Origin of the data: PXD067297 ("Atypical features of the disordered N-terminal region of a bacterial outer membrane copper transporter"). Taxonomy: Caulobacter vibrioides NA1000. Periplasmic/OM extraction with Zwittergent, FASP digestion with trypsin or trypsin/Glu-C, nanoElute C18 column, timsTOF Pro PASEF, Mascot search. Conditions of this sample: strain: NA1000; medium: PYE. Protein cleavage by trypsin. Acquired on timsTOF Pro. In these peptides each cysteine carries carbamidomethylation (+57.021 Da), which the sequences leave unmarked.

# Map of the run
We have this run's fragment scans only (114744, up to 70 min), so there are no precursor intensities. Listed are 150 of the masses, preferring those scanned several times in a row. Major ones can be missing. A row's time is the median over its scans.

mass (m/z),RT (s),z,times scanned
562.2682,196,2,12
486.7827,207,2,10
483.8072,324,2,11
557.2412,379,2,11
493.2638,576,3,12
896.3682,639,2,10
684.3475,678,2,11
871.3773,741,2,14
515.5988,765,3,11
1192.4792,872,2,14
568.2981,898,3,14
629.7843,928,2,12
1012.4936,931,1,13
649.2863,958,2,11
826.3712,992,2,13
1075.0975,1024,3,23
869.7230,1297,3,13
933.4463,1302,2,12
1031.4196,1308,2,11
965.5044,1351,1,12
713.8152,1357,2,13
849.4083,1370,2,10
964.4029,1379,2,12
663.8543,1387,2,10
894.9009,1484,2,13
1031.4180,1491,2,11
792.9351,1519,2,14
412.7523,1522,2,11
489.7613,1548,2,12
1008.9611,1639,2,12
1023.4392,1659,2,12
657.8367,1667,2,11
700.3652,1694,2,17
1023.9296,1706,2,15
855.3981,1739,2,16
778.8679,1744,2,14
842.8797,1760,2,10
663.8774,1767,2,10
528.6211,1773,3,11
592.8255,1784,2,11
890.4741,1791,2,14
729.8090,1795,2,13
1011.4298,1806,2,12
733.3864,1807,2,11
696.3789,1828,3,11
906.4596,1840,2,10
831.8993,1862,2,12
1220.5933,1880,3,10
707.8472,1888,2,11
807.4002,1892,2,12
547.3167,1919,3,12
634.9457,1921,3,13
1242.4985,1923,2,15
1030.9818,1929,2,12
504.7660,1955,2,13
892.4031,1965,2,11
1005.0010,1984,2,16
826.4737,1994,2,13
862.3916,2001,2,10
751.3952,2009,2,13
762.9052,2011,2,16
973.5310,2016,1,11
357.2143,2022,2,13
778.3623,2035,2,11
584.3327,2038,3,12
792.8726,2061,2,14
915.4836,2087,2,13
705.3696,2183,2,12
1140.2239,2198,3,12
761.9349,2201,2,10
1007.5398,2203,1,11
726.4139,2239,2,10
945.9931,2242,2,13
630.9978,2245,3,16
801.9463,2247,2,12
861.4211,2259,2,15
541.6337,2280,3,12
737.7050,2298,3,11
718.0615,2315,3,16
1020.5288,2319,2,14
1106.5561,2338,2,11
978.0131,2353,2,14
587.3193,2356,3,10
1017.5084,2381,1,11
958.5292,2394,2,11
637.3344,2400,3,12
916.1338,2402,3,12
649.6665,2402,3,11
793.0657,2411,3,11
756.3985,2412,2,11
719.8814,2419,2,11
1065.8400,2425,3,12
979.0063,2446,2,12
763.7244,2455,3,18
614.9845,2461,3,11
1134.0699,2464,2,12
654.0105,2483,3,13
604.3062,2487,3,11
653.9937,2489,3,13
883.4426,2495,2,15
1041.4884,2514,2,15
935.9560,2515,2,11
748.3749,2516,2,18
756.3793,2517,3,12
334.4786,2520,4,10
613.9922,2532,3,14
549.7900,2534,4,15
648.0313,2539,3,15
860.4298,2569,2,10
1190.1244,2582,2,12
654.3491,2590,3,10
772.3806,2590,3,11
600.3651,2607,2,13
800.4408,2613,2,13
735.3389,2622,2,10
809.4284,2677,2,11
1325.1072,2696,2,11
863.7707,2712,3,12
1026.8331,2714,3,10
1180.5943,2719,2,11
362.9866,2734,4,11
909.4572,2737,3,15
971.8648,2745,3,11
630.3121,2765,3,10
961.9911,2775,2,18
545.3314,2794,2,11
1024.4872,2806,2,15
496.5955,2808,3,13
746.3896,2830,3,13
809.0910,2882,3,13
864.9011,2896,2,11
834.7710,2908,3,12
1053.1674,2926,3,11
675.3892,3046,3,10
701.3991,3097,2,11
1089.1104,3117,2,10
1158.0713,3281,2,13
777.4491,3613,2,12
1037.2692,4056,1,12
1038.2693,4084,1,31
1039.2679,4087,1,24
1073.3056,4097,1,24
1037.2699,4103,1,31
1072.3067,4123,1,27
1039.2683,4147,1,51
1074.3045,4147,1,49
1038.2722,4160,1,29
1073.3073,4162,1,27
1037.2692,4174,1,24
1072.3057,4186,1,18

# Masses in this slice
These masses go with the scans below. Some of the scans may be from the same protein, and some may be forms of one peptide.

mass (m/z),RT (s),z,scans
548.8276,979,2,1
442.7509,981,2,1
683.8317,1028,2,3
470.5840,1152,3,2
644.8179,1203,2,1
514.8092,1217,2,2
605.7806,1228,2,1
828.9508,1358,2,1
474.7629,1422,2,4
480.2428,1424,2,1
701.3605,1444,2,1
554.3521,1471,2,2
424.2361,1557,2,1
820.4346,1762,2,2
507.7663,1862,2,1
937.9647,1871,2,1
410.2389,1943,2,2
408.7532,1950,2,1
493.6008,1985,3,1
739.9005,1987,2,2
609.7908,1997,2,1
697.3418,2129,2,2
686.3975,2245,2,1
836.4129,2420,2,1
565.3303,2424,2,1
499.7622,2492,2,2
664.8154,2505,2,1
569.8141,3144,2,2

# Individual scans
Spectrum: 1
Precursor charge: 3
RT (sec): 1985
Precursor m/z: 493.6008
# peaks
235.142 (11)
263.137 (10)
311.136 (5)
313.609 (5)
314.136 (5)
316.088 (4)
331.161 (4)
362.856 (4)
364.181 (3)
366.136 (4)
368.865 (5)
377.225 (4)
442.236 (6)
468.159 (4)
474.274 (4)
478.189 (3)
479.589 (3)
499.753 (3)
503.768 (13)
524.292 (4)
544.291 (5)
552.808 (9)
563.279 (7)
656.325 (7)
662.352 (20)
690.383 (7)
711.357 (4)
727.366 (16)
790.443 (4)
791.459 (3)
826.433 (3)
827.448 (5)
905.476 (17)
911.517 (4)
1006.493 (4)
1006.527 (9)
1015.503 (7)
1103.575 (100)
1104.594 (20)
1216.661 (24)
Top candidate: YVIPTDKVDAVMK [confident]
Peak labels: [(235.142, "a_2"), (263.137, "b_2"), (314.136, "int PTD"), (377.225, "y_3"), (503.768, "y_9++"), (563.279, "y_5"), (656.325, "int PTDKVD"), (662.352, "y_6"), (790.443, "y_7"), (905.476, "y_8"), (1006.527, "y_9"), (1103.575, "y_10"), (1216.661, "y_11")]

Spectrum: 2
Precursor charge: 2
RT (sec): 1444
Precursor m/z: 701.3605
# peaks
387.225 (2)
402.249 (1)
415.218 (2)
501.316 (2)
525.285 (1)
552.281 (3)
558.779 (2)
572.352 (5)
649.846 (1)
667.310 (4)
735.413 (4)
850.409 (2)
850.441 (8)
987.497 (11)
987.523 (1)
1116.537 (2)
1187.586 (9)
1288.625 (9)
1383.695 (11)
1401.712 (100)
Top candidate: LTAEHDYAVNLR [confident]
Peak labels: [(387.225, "a_4"), (402.249, "y_3"), (415.218, "b_4"), (501.316, "y_4"), (552.281, "b_5"), (558.779, "y_9++"), (572.352, "y_5"), (667.310, "b_6"), (735.413, "y_6"), (850.441, "y_7"), (987.497, "y_8"), (1116.537, "y_9"), (1187.586, "y_10"), (1288.625, "y_11"), (1401.712, "prec")]

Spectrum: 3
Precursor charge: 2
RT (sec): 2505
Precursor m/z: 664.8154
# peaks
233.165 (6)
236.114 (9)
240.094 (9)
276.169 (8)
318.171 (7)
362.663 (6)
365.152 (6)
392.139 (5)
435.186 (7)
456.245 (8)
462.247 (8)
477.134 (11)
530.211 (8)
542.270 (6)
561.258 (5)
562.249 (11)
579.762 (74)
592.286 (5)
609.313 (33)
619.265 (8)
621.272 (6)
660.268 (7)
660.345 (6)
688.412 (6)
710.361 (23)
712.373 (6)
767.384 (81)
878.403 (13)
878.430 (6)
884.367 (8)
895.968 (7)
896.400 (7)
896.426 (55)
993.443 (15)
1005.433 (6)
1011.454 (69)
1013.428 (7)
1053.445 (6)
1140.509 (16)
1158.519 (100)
Top candidate: AVFDEGTFWTR [confident]
Peak labels: [(276.169, "y_2"), (435.186, "int EGTF"), (462.247, "y_3"), (562.249, "b_5"), (579.762, "y_9++"), (592.286, "y_4-NH3"), (609.313, "y_4"), (619.265, "b_6"), (710.361, "y_5"), (767.384, "y_6"), (878.403, "y_7-H2O"), (896.426, "y_7"), (993.443, "y_8-H2O"), (1011.454, "y_8"), (1140.509, "y_9-H2O"), (1158.519, "y_9")]

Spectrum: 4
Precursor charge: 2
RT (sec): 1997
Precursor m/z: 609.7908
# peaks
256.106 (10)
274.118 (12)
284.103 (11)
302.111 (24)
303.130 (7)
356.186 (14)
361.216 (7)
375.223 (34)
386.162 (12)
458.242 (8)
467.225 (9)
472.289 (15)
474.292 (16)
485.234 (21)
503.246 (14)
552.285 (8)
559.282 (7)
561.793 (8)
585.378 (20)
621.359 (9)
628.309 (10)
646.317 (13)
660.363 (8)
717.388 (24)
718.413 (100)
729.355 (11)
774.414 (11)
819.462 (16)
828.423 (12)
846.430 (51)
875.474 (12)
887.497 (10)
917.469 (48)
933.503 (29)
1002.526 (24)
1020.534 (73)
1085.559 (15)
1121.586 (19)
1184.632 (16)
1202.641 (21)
Top candidate: DWAEGDLASVR [confident]
Peak labels: [(274.118, "a_2"), (284.103, "b_2-H2O"), (302.111, "b_2"), (361.216, "y_3"), (552.285, "y_10++"), (660.363, "y_6"), (717.388, "y_7"), (828.423, "y_8-H2O"), (846.430, "y_8"), (917.469, "y_9"), (1085.559, "y_10-H2O")]

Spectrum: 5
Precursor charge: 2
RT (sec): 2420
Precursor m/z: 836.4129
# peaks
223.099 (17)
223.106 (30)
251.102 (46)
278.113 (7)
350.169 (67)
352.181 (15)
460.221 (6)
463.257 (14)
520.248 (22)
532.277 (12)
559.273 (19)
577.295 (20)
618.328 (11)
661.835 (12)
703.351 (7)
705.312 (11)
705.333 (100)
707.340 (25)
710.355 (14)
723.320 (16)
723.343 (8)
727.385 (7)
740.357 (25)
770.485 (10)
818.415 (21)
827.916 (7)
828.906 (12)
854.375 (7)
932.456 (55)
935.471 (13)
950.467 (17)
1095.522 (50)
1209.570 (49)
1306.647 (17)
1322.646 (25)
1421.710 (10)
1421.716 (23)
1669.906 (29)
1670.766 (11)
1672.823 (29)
Top candidate: SYVINYNIGQDMVR [confident]
Peak labels: [(223.106, "a_2"), (251.102, "b_2"), (278.113, "int NY"), (350.169, "b_3"), (463.257, "b_4"), (520.248, "y_4"), (577.295, "b_5"), (661.835, "y_11++"), (705.333, "y_6"), (740.357, "b_6"), (818.415, "y_7"), (932.456, "y_8"), (950.467, "b_8-NH3"), (1095.522, "y_9"), (1209.570, "y_10"), (1322.646, "y_11"), (1421.716, "y_12")]

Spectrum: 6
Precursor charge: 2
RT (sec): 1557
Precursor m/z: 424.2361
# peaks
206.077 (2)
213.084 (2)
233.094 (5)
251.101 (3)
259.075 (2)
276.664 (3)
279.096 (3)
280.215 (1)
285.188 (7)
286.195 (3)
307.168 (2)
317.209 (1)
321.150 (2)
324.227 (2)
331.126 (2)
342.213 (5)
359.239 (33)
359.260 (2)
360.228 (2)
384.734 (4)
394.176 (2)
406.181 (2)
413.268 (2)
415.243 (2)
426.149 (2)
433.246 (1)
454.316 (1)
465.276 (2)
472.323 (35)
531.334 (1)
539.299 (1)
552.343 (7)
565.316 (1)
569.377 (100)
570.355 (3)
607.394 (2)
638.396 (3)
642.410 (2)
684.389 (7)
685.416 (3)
Top candidate: YDPILAR [fairly confident]
Peak labels: [(213.084, "int DP"), (251.101, "a_2"), (279.096, "b_2"), (285.188, "y_5++"), (324.227, "int PIL"), (342.213, "y_3-NH3"), (359.239, "y_3"), (454.316, "y_4-H2O"), (472.323, "y_4"), (552.343, "y_5-NH3"), (569.377, "y_5")]

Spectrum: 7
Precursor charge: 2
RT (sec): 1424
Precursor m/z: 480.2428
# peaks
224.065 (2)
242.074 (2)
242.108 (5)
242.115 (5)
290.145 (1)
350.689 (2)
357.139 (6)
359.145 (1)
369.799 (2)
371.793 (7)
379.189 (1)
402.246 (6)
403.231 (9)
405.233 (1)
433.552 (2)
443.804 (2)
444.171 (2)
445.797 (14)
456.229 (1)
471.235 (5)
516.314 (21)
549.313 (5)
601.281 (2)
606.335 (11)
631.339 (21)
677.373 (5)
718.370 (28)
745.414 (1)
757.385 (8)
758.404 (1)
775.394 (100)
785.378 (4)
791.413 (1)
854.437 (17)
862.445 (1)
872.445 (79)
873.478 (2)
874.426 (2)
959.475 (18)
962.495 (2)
Top candidate: SPGSDLLDR [confident]
Peak labels: [(242.115, "b_3"), (290.145, "y_2"), (350.689, "y_6-H2O++"), (357.139, "int PGSD"), (403.231, "y_3"), (444.171, "b_5"), (471.235, "prec-H2O++"), (516.314, "y_4"), (631.339, "y_5"), (718.370, "y_6"), (757.385, "y_7-H2O"), (775.394, "y_7"), (854.437, "y_8-H2O"), (872.445, "y_8"), (959.475, "prec")]

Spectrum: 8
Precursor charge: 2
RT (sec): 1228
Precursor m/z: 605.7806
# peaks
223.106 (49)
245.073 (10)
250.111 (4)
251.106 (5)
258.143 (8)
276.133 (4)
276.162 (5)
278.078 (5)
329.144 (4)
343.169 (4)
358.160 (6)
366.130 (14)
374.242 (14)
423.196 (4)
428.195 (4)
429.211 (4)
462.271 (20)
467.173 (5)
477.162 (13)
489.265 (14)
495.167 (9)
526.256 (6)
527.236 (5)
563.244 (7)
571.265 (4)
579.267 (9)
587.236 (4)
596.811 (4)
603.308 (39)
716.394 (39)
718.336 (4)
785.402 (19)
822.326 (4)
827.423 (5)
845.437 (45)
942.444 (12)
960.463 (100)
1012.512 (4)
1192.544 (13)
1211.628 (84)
Top candidate: SYDELNDVQK [confident]
Peak labels: [(223.106, "a_2"), (251.106, "b_2"), (258.143, "y_2-NH3"), (329.144, "int NDV"), (358.160, "int DEL"), (366.130, "b_3"), (374.242, "y_3"), (477.162, "b_4-H2O"), (489.265, "y_4"), (495.167, "b_4"), (603.308, "y_5"), (716.394, "y_6"), (827.423, "y_7-H2O"), (845.437, "y_7"), (942.444, "y_8-H2O"), (960.463, "y_8")]

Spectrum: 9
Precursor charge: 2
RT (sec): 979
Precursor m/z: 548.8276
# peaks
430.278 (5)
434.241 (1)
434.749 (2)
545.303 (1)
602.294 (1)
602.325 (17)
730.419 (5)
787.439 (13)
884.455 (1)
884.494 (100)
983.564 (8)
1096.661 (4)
Top candidate: IVPGKGDLAAR [confident]
Peak labels: [(430.278, "y_4"), (434.241, "y_9-NH3++"), (545.303, "y_5"), (602.325, "y_6"), (730.419, "y_7"), (787.439, "y_8"), (884.494, "y_9"), (983.564, "y_10")]

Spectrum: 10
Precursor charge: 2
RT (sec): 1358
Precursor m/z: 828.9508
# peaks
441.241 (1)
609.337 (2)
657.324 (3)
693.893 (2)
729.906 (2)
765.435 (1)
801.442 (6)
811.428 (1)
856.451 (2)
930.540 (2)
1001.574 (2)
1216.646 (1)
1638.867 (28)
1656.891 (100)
Top candidate: QAAGLSEAKPVSTIER [fairly confident]
Peak labels: [(441.241, "b_5"), (657.324, "b_7"), (693.893, "y_13++"), (801.442, "y_7"), (856.451, "b_9"), (1216.646, "y_11"), (1656.891, "prec")]

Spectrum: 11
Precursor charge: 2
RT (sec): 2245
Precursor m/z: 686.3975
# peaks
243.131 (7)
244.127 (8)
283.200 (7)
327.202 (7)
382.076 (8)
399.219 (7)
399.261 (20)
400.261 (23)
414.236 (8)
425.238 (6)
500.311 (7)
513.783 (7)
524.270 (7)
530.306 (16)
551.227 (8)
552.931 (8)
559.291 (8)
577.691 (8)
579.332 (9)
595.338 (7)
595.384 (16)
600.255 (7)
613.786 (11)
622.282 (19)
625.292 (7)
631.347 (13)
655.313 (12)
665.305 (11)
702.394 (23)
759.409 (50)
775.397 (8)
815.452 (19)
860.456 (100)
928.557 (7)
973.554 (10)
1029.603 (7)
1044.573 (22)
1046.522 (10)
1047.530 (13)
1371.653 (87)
Top candidate: TIIAITGATGQLGR [confident]
Peak labels: [(399.261, "b_4"), (513.783, "y_11-H2O++"), (530.306, "y_5"), (579.332, "y_12++"), (595.384, "b_6-H2O"), (631.347, "y_6"), (702.394, "y_7"), (759.409, "y_8"), (860.456, "y_9"), (973.554, "y_10"), (1044.573, "y_11")]

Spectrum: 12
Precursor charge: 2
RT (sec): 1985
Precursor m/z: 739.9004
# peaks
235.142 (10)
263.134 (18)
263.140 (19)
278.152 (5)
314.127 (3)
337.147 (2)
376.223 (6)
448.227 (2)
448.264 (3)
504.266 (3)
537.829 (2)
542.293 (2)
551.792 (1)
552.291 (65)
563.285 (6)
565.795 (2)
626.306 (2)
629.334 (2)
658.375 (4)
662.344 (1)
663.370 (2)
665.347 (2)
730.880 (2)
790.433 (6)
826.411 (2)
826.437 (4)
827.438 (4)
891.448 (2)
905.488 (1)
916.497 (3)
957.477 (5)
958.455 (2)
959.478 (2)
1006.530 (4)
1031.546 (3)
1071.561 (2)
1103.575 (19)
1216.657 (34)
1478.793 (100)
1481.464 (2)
Same neutral mass as scan 1, at another charge and at about the same time. Shared peaks include scan 1's b_2, y_5, y_6, y_7, y_8, y_9, y_10 and y_11.
Top candidate: YVIPTDKVDAVMK [confident]
Peak labels: [(235.142, "a_2"), (263.140, "b_2"), (278.152, "y_2"), (376.223, "b_3"), (448.264, "y_4"), (551.792, "b_10++"), (552.291, "y_10++"), (563.285, "y_5"), (658.375, "y_12++"), (662.344, "y_6"), (790.433, "y_7"), (905.488, "y_8"), (916.497, "b_8"), (1006.530, "y_9"), (1031.546, "b_9"), (1103.575, "y_10"), (1216.657, "y_11"), (1478.793, "prec")]

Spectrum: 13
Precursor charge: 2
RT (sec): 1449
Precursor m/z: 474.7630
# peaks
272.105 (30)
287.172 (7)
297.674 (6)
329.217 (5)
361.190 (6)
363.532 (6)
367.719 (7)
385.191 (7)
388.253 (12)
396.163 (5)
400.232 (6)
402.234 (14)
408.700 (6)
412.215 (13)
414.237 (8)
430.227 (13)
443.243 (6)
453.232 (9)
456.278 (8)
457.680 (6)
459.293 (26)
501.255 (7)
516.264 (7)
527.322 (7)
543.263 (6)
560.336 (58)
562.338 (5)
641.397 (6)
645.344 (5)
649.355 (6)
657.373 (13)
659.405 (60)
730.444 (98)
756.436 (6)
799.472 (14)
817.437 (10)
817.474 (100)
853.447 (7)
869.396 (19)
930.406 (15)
Top candidate: MSAVTAIAGK [confident]
Peak labels: [(272.105, "b_3-H2O"), (388.253, "y_4"), (400.232, "y_9-H2O++"), (459.293, "y_5"), (543.263, "b_6-H2O"), (560.336, "y_6"), (641.397, "y_7-H2O"), (659.405, "y_7"), (730.444, "y_8"), (799.472, "y_9-H2O"), (817.474, "y_9")]

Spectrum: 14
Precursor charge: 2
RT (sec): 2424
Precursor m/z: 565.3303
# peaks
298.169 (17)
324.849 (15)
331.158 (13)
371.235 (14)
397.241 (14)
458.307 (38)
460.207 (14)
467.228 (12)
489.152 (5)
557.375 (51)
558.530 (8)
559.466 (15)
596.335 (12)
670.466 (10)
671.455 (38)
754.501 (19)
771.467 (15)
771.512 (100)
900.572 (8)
Top candidate: ASAETLVALVR [fairly confident]
Peak labels: [(458.307, "y_4"), (460.207, "b_5"), (557.375, "y_5"), (670.466, "y_6"), (771.512, "y_7")]

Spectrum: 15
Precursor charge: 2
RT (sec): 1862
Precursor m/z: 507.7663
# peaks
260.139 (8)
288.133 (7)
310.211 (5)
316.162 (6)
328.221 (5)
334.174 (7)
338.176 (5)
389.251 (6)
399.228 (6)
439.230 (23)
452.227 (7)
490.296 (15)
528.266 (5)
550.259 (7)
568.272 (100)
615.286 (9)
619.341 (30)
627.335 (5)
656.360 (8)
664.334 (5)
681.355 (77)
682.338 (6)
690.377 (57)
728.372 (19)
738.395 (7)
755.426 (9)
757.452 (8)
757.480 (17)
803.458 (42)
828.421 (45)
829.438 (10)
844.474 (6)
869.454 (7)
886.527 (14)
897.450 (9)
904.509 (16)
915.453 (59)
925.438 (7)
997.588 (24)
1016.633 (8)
Top candidate: VSFIETYR [confident]
Peak labels: [(316.162, "b_3-H2O"), (334.174, "b_3"), (338.176, "y_2"), (439.230, "y_3"), (550.259, "y_4-H2O"), (568.272, "y_4"), (664.334, "y_5-NH3"), (681.355, "y_5"), (828.421, "y_6"), (897.450, "y_7-H2O"), (915.453, "y_7")]

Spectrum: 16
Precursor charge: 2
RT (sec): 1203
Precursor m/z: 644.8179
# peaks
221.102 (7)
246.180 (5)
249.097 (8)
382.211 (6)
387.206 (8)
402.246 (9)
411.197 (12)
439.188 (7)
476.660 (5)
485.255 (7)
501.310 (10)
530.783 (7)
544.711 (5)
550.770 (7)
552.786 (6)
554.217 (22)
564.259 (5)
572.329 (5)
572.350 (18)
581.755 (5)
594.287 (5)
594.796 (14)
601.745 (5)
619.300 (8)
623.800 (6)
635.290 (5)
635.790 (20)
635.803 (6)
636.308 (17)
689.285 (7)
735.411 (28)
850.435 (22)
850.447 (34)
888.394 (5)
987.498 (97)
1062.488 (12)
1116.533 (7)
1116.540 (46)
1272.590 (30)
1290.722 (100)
Compared with scan 2, the neutral mass is about 113.09 Da lighter. Shared peaks include scan 2's y_3, y_4, y_5, y_6, y_7, y_8 and y_9. Shifted by that mass: scan 2's b_5 to 439.188 (b_4 here), b_6 to 554.217 (b_5 here).
Top candidate: TAEHDYAVNLR [confident]
Peak labels: [(402.246, "y_3"), (411.197, "a_4"), (439.188, "b_4"), (485.255, "y_8-H2O++"), (501.310, "y_4"), (554.217, "b_5"), (572.350, "y_5"), (594.287, "y_10++"), (635.803, "prec-H2O++"), (636.308, "prec-NH3++"), (735.411, "y_6"), (850.447, "y_7"), (987.498, "y_8"), (1116.540, "y_9")]

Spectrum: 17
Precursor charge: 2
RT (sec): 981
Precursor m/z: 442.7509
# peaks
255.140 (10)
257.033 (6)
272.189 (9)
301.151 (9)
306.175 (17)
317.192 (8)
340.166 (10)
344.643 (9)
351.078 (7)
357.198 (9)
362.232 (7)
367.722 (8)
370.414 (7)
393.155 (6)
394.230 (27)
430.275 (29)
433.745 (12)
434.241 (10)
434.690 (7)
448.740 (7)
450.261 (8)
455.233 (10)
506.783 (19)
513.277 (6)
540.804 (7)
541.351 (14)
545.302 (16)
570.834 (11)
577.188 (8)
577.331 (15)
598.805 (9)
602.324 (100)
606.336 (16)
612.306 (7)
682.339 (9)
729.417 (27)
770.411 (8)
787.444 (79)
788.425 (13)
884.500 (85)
Relative to scan 9, the neutral mass is about 212.15 Da lighter. Recurring here: scan 9's y_4, y_5, y_6 and y_8.
Top candidate: PGKGDLAAR [confident]
Peak labels: [(301.151, "int KGD"), (317.192, "y_3"), (357.198, "y_7-NH3++"), (430.275, "y_4"), (433.745, "prec-H2O++"), (434.241, "prec-NH3++"), (545.302, "y_5"), (602.324, "y_6"), (770.411, "y_8-NH3"), (787.444, "y_8")]

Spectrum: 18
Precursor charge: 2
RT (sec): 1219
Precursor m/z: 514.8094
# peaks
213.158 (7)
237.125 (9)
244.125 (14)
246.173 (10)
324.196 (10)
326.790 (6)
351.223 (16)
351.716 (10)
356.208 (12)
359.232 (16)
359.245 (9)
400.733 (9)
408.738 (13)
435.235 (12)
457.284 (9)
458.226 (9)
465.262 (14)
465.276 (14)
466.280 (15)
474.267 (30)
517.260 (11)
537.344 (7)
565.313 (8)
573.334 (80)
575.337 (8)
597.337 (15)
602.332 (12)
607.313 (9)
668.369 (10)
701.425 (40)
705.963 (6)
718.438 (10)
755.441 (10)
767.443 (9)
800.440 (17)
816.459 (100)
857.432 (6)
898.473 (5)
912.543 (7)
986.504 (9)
Top candidate: VIDKVDALR [confident]
Peak labels: [(213.158, "b_2"), (351.223, "y_6++"), (359.245, "y_3"), (408.738, "y_7++"), (458.226, "int DKVD"), (465.276, "y_8++"), (474.267, "y_4"), (537.344, "b_5-H2O"), (573.334, "y_5"), (701.425, "y_6"), (816.459, "y_7")]

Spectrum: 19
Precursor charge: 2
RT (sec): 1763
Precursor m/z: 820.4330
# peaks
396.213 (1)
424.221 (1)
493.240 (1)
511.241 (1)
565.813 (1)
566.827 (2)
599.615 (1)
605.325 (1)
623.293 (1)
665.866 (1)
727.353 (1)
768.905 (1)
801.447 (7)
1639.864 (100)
Top candidate: (-17.03)-QAAGLSEAKPVSTIER [fairly confident]
Peak labels: [(424.221, "b_5"), (493.240, "b_6-H2O"), (511.241, "b_6"), (605.325, "y_5"), (801.447, "y_7"), (1639.864, "prec")]

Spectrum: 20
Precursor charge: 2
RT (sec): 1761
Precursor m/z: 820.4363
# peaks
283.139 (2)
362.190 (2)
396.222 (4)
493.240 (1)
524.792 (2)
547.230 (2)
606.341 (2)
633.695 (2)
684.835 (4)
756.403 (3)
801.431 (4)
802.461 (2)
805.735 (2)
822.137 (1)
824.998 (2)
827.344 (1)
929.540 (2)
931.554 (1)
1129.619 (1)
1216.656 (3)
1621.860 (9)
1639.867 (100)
Top candidate: (-17.03)-QAAGLSEAKPVSTIER [fairly confident]
Peak labels: [(493.240, "b_6-H2O"), (756.403, "y_15-NH3++"), (801.431, "y_7"), (929.540, "y_8"), (1129.619, "y_10"), (1216.656, "y_11"), (1639.867, "prec")]

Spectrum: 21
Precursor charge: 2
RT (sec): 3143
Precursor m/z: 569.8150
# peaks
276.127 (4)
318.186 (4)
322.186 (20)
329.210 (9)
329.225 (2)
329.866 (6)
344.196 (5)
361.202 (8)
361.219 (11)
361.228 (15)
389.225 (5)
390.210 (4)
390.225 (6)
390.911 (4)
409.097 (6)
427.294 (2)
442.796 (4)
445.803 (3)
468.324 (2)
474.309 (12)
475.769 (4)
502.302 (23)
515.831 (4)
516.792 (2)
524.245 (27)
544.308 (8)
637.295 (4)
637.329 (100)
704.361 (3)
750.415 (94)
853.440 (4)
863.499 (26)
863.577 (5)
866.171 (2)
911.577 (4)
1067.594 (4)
Top candidate: AGFLLLSDFR [confident]
Peak labels: [(322.186, "y_2"), (389.225, "b_4"), (427.294, "int LLLS"), (474.309, "a_5"), (502.302, "b_5"), (524.245, "y_4"), (637.329, "y_5"), (750.415, "y_6"), (863.499, "y_7"), (1067.594, "y_9")]

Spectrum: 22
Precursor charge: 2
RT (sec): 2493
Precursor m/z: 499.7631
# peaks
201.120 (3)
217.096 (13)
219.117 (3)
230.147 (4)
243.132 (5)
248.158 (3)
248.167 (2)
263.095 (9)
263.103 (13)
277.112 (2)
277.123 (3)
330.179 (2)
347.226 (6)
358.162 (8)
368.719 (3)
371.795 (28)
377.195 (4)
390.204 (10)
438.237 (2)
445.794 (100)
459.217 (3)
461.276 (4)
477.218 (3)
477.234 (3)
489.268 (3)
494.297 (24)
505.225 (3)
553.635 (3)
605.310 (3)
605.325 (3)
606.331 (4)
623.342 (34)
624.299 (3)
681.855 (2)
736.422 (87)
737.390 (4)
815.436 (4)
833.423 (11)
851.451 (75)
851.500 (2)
Top candidate: FDLEFVTK [confident]
Peak labels: [(230.147, "y_2-H2O"), (243.132, "int LE"), (248.158, "y_2"), (263.103, "b_2"), (347.226, "y_3"), (358.162, "int DLE"), (368.719, "y_6++"), (390.204, "int LEF"), (477.234, "a_4"), (489.268, "int LEFV"), (494.297, "y_4"), (505.225, "b_4"), (605.325, "y_5-H2O"), (623.342, "y_5"), (736.422, "y_6"), (851.451, "y_7")]

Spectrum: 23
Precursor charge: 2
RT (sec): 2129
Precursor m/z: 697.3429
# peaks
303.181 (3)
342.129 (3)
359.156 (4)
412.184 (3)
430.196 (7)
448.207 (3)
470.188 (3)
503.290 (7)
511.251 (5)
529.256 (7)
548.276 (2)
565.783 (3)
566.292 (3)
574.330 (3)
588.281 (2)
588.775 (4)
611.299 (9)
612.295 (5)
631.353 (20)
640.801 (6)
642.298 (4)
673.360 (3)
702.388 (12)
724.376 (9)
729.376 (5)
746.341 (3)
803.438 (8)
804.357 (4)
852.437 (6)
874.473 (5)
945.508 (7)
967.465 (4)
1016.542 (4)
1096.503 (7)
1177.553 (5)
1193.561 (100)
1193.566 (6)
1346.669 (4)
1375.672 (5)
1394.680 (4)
Top candidate: LSPEDQLYCLR [confident]
Peak labels: [(342.129, "int PED"), (470.188, "int PEDQ"), (588.281, "y_9-H2O++"), (588.775, "y_9-NH3++"), (611.299, "y_4"), (640.801, "y_10++"), (724.376, "y_5"), (852.437, "y_6"), (967.465, "y_7"), (1096.503, "y_8"), (1193.561, "y_9")]

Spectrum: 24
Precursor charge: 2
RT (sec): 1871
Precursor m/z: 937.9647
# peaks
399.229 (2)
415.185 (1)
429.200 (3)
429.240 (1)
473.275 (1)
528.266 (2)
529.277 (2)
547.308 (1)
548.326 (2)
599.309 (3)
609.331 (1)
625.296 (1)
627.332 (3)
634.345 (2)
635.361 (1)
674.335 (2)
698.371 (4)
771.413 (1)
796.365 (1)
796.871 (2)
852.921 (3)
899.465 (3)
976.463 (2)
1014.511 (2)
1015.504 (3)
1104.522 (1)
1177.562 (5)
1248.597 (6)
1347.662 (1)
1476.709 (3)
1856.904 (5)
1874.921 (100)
Top candidate: VALDEVAYDGAHSTTIGR [confident]
Peak labels: [(399.229, "b_4"), (415.185, "int DEVA"), (429.200, "int ALDE"), (429.240, "y_4-NH3"), (528.266, "b_5"), (609.331, "b_6-H2O"), (627.332, "b_6"), (634.345, "y_6"), (674.335, "y_13++"), (698.371, "b_7"), (771.413, "y_7"), (796.365, "y_15++"), (796.871, "y_15++ isotope"), (852.921, "y_16++"), (899.465, "y_9"), (976.463, "b_9"), (1014.511, "y_10"), (1104.522, "b_11"), (1177.562, "y_11"), (1248.597, "y_12"), (1347.662, "y_13"), (1476.709, "y_14"), (1874.921, "prec")]

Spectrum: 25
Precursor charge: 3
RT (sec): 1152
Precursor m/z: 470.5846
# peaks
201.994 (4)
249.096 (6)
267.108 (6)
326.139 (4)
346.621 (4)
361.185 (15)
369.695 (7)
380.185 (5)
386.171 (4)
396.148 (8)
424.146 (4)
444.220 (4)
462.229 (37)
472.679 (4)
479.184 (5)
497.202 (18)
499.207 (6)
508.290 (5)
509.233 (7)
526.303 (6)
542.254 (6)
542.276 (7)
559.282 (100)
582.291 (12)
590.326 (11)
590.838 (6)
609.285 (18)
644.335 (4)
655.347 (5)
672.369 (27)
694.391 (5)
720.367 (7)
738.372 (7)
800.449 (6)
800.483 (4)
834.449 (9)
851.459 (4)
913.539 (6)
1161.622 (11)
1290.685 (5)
Top candidate: TEEHLKLPTGER [confident]
Peak labels: [(249.096, "int EH-H2O"), (267.108, "int EH"), (361.185, "y_3"), (369.695, "b_6++"), (396.148, "int EEH"), (444.220, "y_4-H2O"), (462.229, "y_4"), (479.184, "b_4-H2O"), (497.202, "b_4"), (508.290, "int EHLK"), (509.233, "int EEHL"), (542.254, "y_5-NH3"), (559.282, "y_5"), (590.326, "y_10++"), (655.347, "y_6-NH3"), (672.369, "y_6"), (720.367, "b_6-H2O"), (738.372, "b_6"), (800.449, "y_7"), (834.449, "b_7-NH3"), (851.459, "b_7"), (913.539, "y_8"), (1161.622, "y_10-H2O"), (1290.685, "y_11-H2O")]

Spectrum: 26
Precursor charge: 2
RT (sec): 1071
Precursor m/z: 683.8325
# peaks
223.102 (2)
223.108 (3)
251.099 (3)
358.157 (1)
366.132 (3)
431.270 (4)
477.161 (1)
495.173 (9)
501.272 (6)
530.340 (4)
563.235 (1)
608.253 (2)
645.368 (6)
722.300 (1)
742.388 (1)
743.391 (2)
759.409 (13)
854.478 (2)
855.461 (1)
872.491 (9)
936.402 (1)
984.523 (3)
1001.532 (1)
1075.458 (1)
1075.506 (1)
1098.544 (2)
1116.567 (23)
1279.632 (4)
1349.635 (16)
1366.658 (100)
Compared with scan 8, this peptide measures about 156.10 Da heavier. Shared peaks include scan 8's b_2, b_3 and b_4. Shifted by that mass: scan 8's y_3 to 530.340 (y_4 here), y_4 to 645.368 (y_5 here), y_5 to 759.409 (y_6 here), y_6 to 872.491 (y_7 here), y_7 to 1001.532 (y_8 here).
Top candidate: SYDELNDVQKR [confident]
Peak labels: [(223.108, "a_2"), (251.099, "b_2"), (366.132, "b_3"), (431.270, "y_3"), (477.161, "b_4-H2O"), (495.173, "b_4"), (501.272, "y_8++"), (530.340, "y_4"), (608.253, "b_5"), (645.368, "y_5"), (722.300, "b_6"), (742.388, "y_6-NH3"), (759.409, "y_6"), (854.478, "y_7-H2O"), (855.461, "y_7-NH3"), (872.491, "y_7"), (936.402, "b_8"), (984.523, "y_8-NH3"), (1001.532, "y_8"), (1098.544, "y_9-H2O"), (1116.567, "y_9"), (1279.632, "y_10"), (1366.658, "prec")]

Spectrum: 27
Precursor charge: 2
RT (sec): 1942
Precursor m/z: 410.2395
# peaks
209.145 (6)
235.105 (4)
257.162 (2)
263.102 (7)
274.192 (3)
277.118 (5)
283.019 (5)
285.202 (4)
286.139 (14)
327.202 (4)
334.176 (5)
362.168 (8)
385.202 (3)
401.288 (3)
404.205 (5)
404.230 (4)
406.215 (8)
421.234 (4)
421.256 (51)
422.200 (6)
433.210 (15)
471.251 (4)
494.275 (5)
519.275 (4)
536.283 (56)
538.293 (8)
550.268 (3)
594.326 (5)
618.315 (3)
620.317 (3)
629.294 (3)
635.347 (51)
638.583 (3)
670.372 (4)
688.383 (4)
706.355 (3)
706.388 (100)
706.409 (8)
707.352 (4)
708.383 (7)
Top candidate: IAVDFVR [confident]
Peak labels: [(257.162, "y_2-NH3"), (263.102, "int DF"), (286.139, "int AVD"), (362.168, "int VDF"), (404.230, "y_3-NH3"), (421.256, "y_3"), (433.210, "int AVDF"), (536.283, "y_4"), (635.347, "y_5"), (688.383, "y_6-H2O"), (706.388, "y_6")]

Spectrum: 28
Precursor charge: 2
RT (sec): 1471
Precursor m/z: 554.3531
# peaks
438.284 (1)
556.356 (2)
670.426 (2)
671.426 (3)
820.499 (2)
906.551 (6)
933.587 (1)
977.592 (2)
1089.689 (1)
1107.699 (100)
Top candidate: LAPRPVSVLR [fairly confident]
Peak labels: [(438.284, "b_4"), (556.356, "y_5-NH3"), (670.426, "y_6"), (820.499, "b_8"), (906.551, "y_8-NH3"), (933.587, "b_9"), (977.592, "y_9-NH3"), (1107.699, "prec")]

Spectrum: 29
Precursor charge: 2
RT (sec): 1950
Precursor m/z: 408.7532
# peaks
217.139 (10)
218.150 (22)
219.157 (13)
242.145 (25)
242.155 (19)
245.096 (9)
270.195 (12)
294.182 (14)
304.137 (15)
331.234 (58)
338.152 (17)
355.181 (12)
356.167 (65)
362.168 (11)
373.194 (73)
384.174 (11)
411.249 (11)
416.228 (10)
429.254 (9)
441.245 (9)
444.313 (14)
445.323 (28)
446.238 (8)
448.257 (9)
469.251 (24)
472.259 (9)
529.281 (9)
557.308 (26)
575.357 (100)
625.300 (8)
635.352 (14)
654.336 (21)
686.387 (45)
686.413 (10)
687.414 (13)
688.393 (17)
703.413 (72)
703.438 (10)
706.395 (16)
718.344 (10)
Top candidate: LQMLLAK [confident]
Peak labels: [(218.150, "y_2"), (242.155, "b_2"), (331.234, "y_3"), (355.181, "b_3-H2O"), (356.167, "b_3-NH3"), (373.194, "b_3"), (429.254, "int MLLA"), (444.313, "y_4"), (469.251, "b_4-NH3"), (575.357, "y_5"), (686.387, "y_6-NH3"), (703.413, "y_6")]

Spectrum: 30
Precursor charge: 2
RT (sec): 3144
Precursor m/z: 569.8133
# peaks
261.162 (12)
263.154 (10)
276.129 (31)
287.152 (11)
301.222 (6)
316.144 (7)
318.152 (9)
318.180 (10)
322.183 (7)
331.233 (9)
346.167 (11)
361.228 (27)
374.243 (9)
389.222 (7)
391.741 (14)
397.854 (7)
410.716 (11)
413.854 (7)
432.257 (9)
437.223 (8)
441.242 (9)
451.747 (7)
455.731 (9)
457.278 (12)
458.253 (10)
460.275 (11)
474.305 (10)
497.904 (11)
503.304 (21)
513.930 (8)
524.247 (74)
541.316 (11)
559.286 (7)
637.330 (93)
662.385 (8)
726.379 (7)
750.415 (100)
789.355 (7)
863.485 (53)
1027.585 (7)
The same precursor as scan 21 and at about the same time. Shared peaks include that scan's b_4, y_2, y_4, y_5, y_6 and y_7.
Top candidate: AGFLLLSDFR [confident]
Peak labels: [(261.162, "int FL"), (276.129, "b_3"), (318.180, "int GFL"), (322.183, "y_2"), (374.243, "int FLL"), (389.222, "b_4"), (432.257, "y_7++"), (437.223, "y_3"), (524.247, "y_4"), (637.330, "y_5"), (750.415, "y_6"), (863.485, "y_7")]

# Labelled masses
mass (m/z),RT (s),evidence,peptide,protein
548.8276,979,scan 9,IVPGKGDLAAR,DUF885 domain-containing protein (A0A0H3CCY9)
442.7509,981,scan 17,PGKGDLAAR,DUF885 domain-containing protein (A0A0H3CCY9)
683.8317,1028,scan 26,SYDELNDVQKR,Conserved hypothetical membrane protein (A0A0H3CBA6)
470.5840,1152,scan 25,TEEHLKLPTGER,DUF885 domain-containing protein (A0A0H3CCY9)
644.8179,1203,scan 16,TAEHDYAVNLR,Conserved hypothetical membrane protein (A0A0H3CBA6)
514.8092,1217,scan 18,VIDKVDALR,Conserved hypothetical membrane protein (A0A0H3CBA6)
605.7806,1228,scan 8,SYDELNDVQK,Conserved hypothetical membrane protein (A0A0H3CBA6)
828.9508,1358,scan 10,QAAGLSEAKPVSTIER,GumN superfamily protein (A0A0H3CEF6)
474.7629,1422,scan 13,MSAVTAIAGK,GumN superfamily protein (A0A0H3CEF6)
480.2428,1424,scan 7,SPGSDLLDR,DUF885 domain-containing protein (A0A0H3CCY9)
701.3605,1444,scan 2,LTAEHDYAVNLR,Conserved hypothetical membrane protein (A0A0H3CBA6)
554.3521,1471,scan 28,LAPRPVSVLR,DUF885 domain-containing protein (A0A0H3CCY9)
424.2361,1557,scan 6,YDPILAR,DUF885 domain-containing protein (A0A0H3CCY9)
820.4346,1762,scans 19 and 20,(-17.03)-QAAGLSEAKPVSTIER,GumN superfamily protein (A0A0H3CEF6)
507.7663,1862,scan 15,VSFIETYR,DUF885 domain-containing protein (A0A0H3CCY9)
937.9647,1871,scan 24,VALDEVAYDGAHSTTIGR,GumN superfamily protein (A0A0H3CEF6)
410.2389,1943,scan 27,IAVDFVR,DUF885 domain-containing protein (A0A0H3CCY9)
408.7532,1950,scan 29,LQMLLAK,DUF885 domain-containing protein (A0A0H3CCY9)
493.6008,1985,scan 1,YVIPTDKVDAVMK,DUF885 domain-containing protein (A0A0H3CCY9)
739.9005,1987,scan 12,YVIPTDKVDAVMK,DUF885 domain-containing protein (A0A0H3CCY9)
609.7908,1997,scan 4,DWAEGDLASVR,GumN superfamily protein (A0A0H3CEF6)
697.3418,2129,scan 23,LSPEDQLYCLR,GumN superfamily protein (A0A0H3CEF6)
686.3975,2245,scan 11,TIIAITGATGQLGR,Triphenylmethane reductase (TMR)-like protein (A0A0H3CDD8)
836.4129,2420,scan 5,SYVINYNIGQDMVR,DUF885 domain-containing protein (A0A0H3CCY9)
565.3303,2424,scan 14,ASAETLVALVR,Triphenylmethane reductase (TMR)-like protein (A0A0H3CDD8)
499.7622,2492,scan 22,FDLEFVTK,DUF885 domain-containing protein (A0A0H3CCY9)
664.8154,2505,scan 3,AVFDEGTFWTR,Conserved hypothetical membrane protein (A0A0H3CBA6)
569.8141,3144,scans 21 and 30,AGFLLLSDFR,GumN superfamily protein (A0A0H3CEF6)

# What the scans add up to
- Scans 1, 5, 6, 7, 9, 12, 15, 17, 22, 25, 27, 28 and 29: 12 peptides of DUF885 domain-containing protein (CCNA_03382, A0A0H3CCY9). These scans cover residues 25-40, 68-77, 83-89, 147-153, 157-167, 175-187, 197-216 and 380-401 of its 433 residues.
- Scans 2, 3, 8, 16, 18 and 26: 6 peptides of Conserved hypothetical membrane protein (CCNA_03059, A0A0H3CBA6). These scans cover residues 17-27, 42-52, 127-138 and 146-154 of its 185 residues.
- Scans 4, 10, 13, 19, 20, 21, 23, 24 and 30: 6 peptides of GumN superfamily protein (CCNA_03815, A0A0H3CEF6). These scans cover residues 157-182 and 199-248 of its 322 residues.
- Scans 11 and 14: 2 peptides of Triphenylmethane reductase (TMR)-like protein (CCNA_03480, A0A0H3CDD8). These scans cover residues 2-15 and 25-35 of its 284 residues.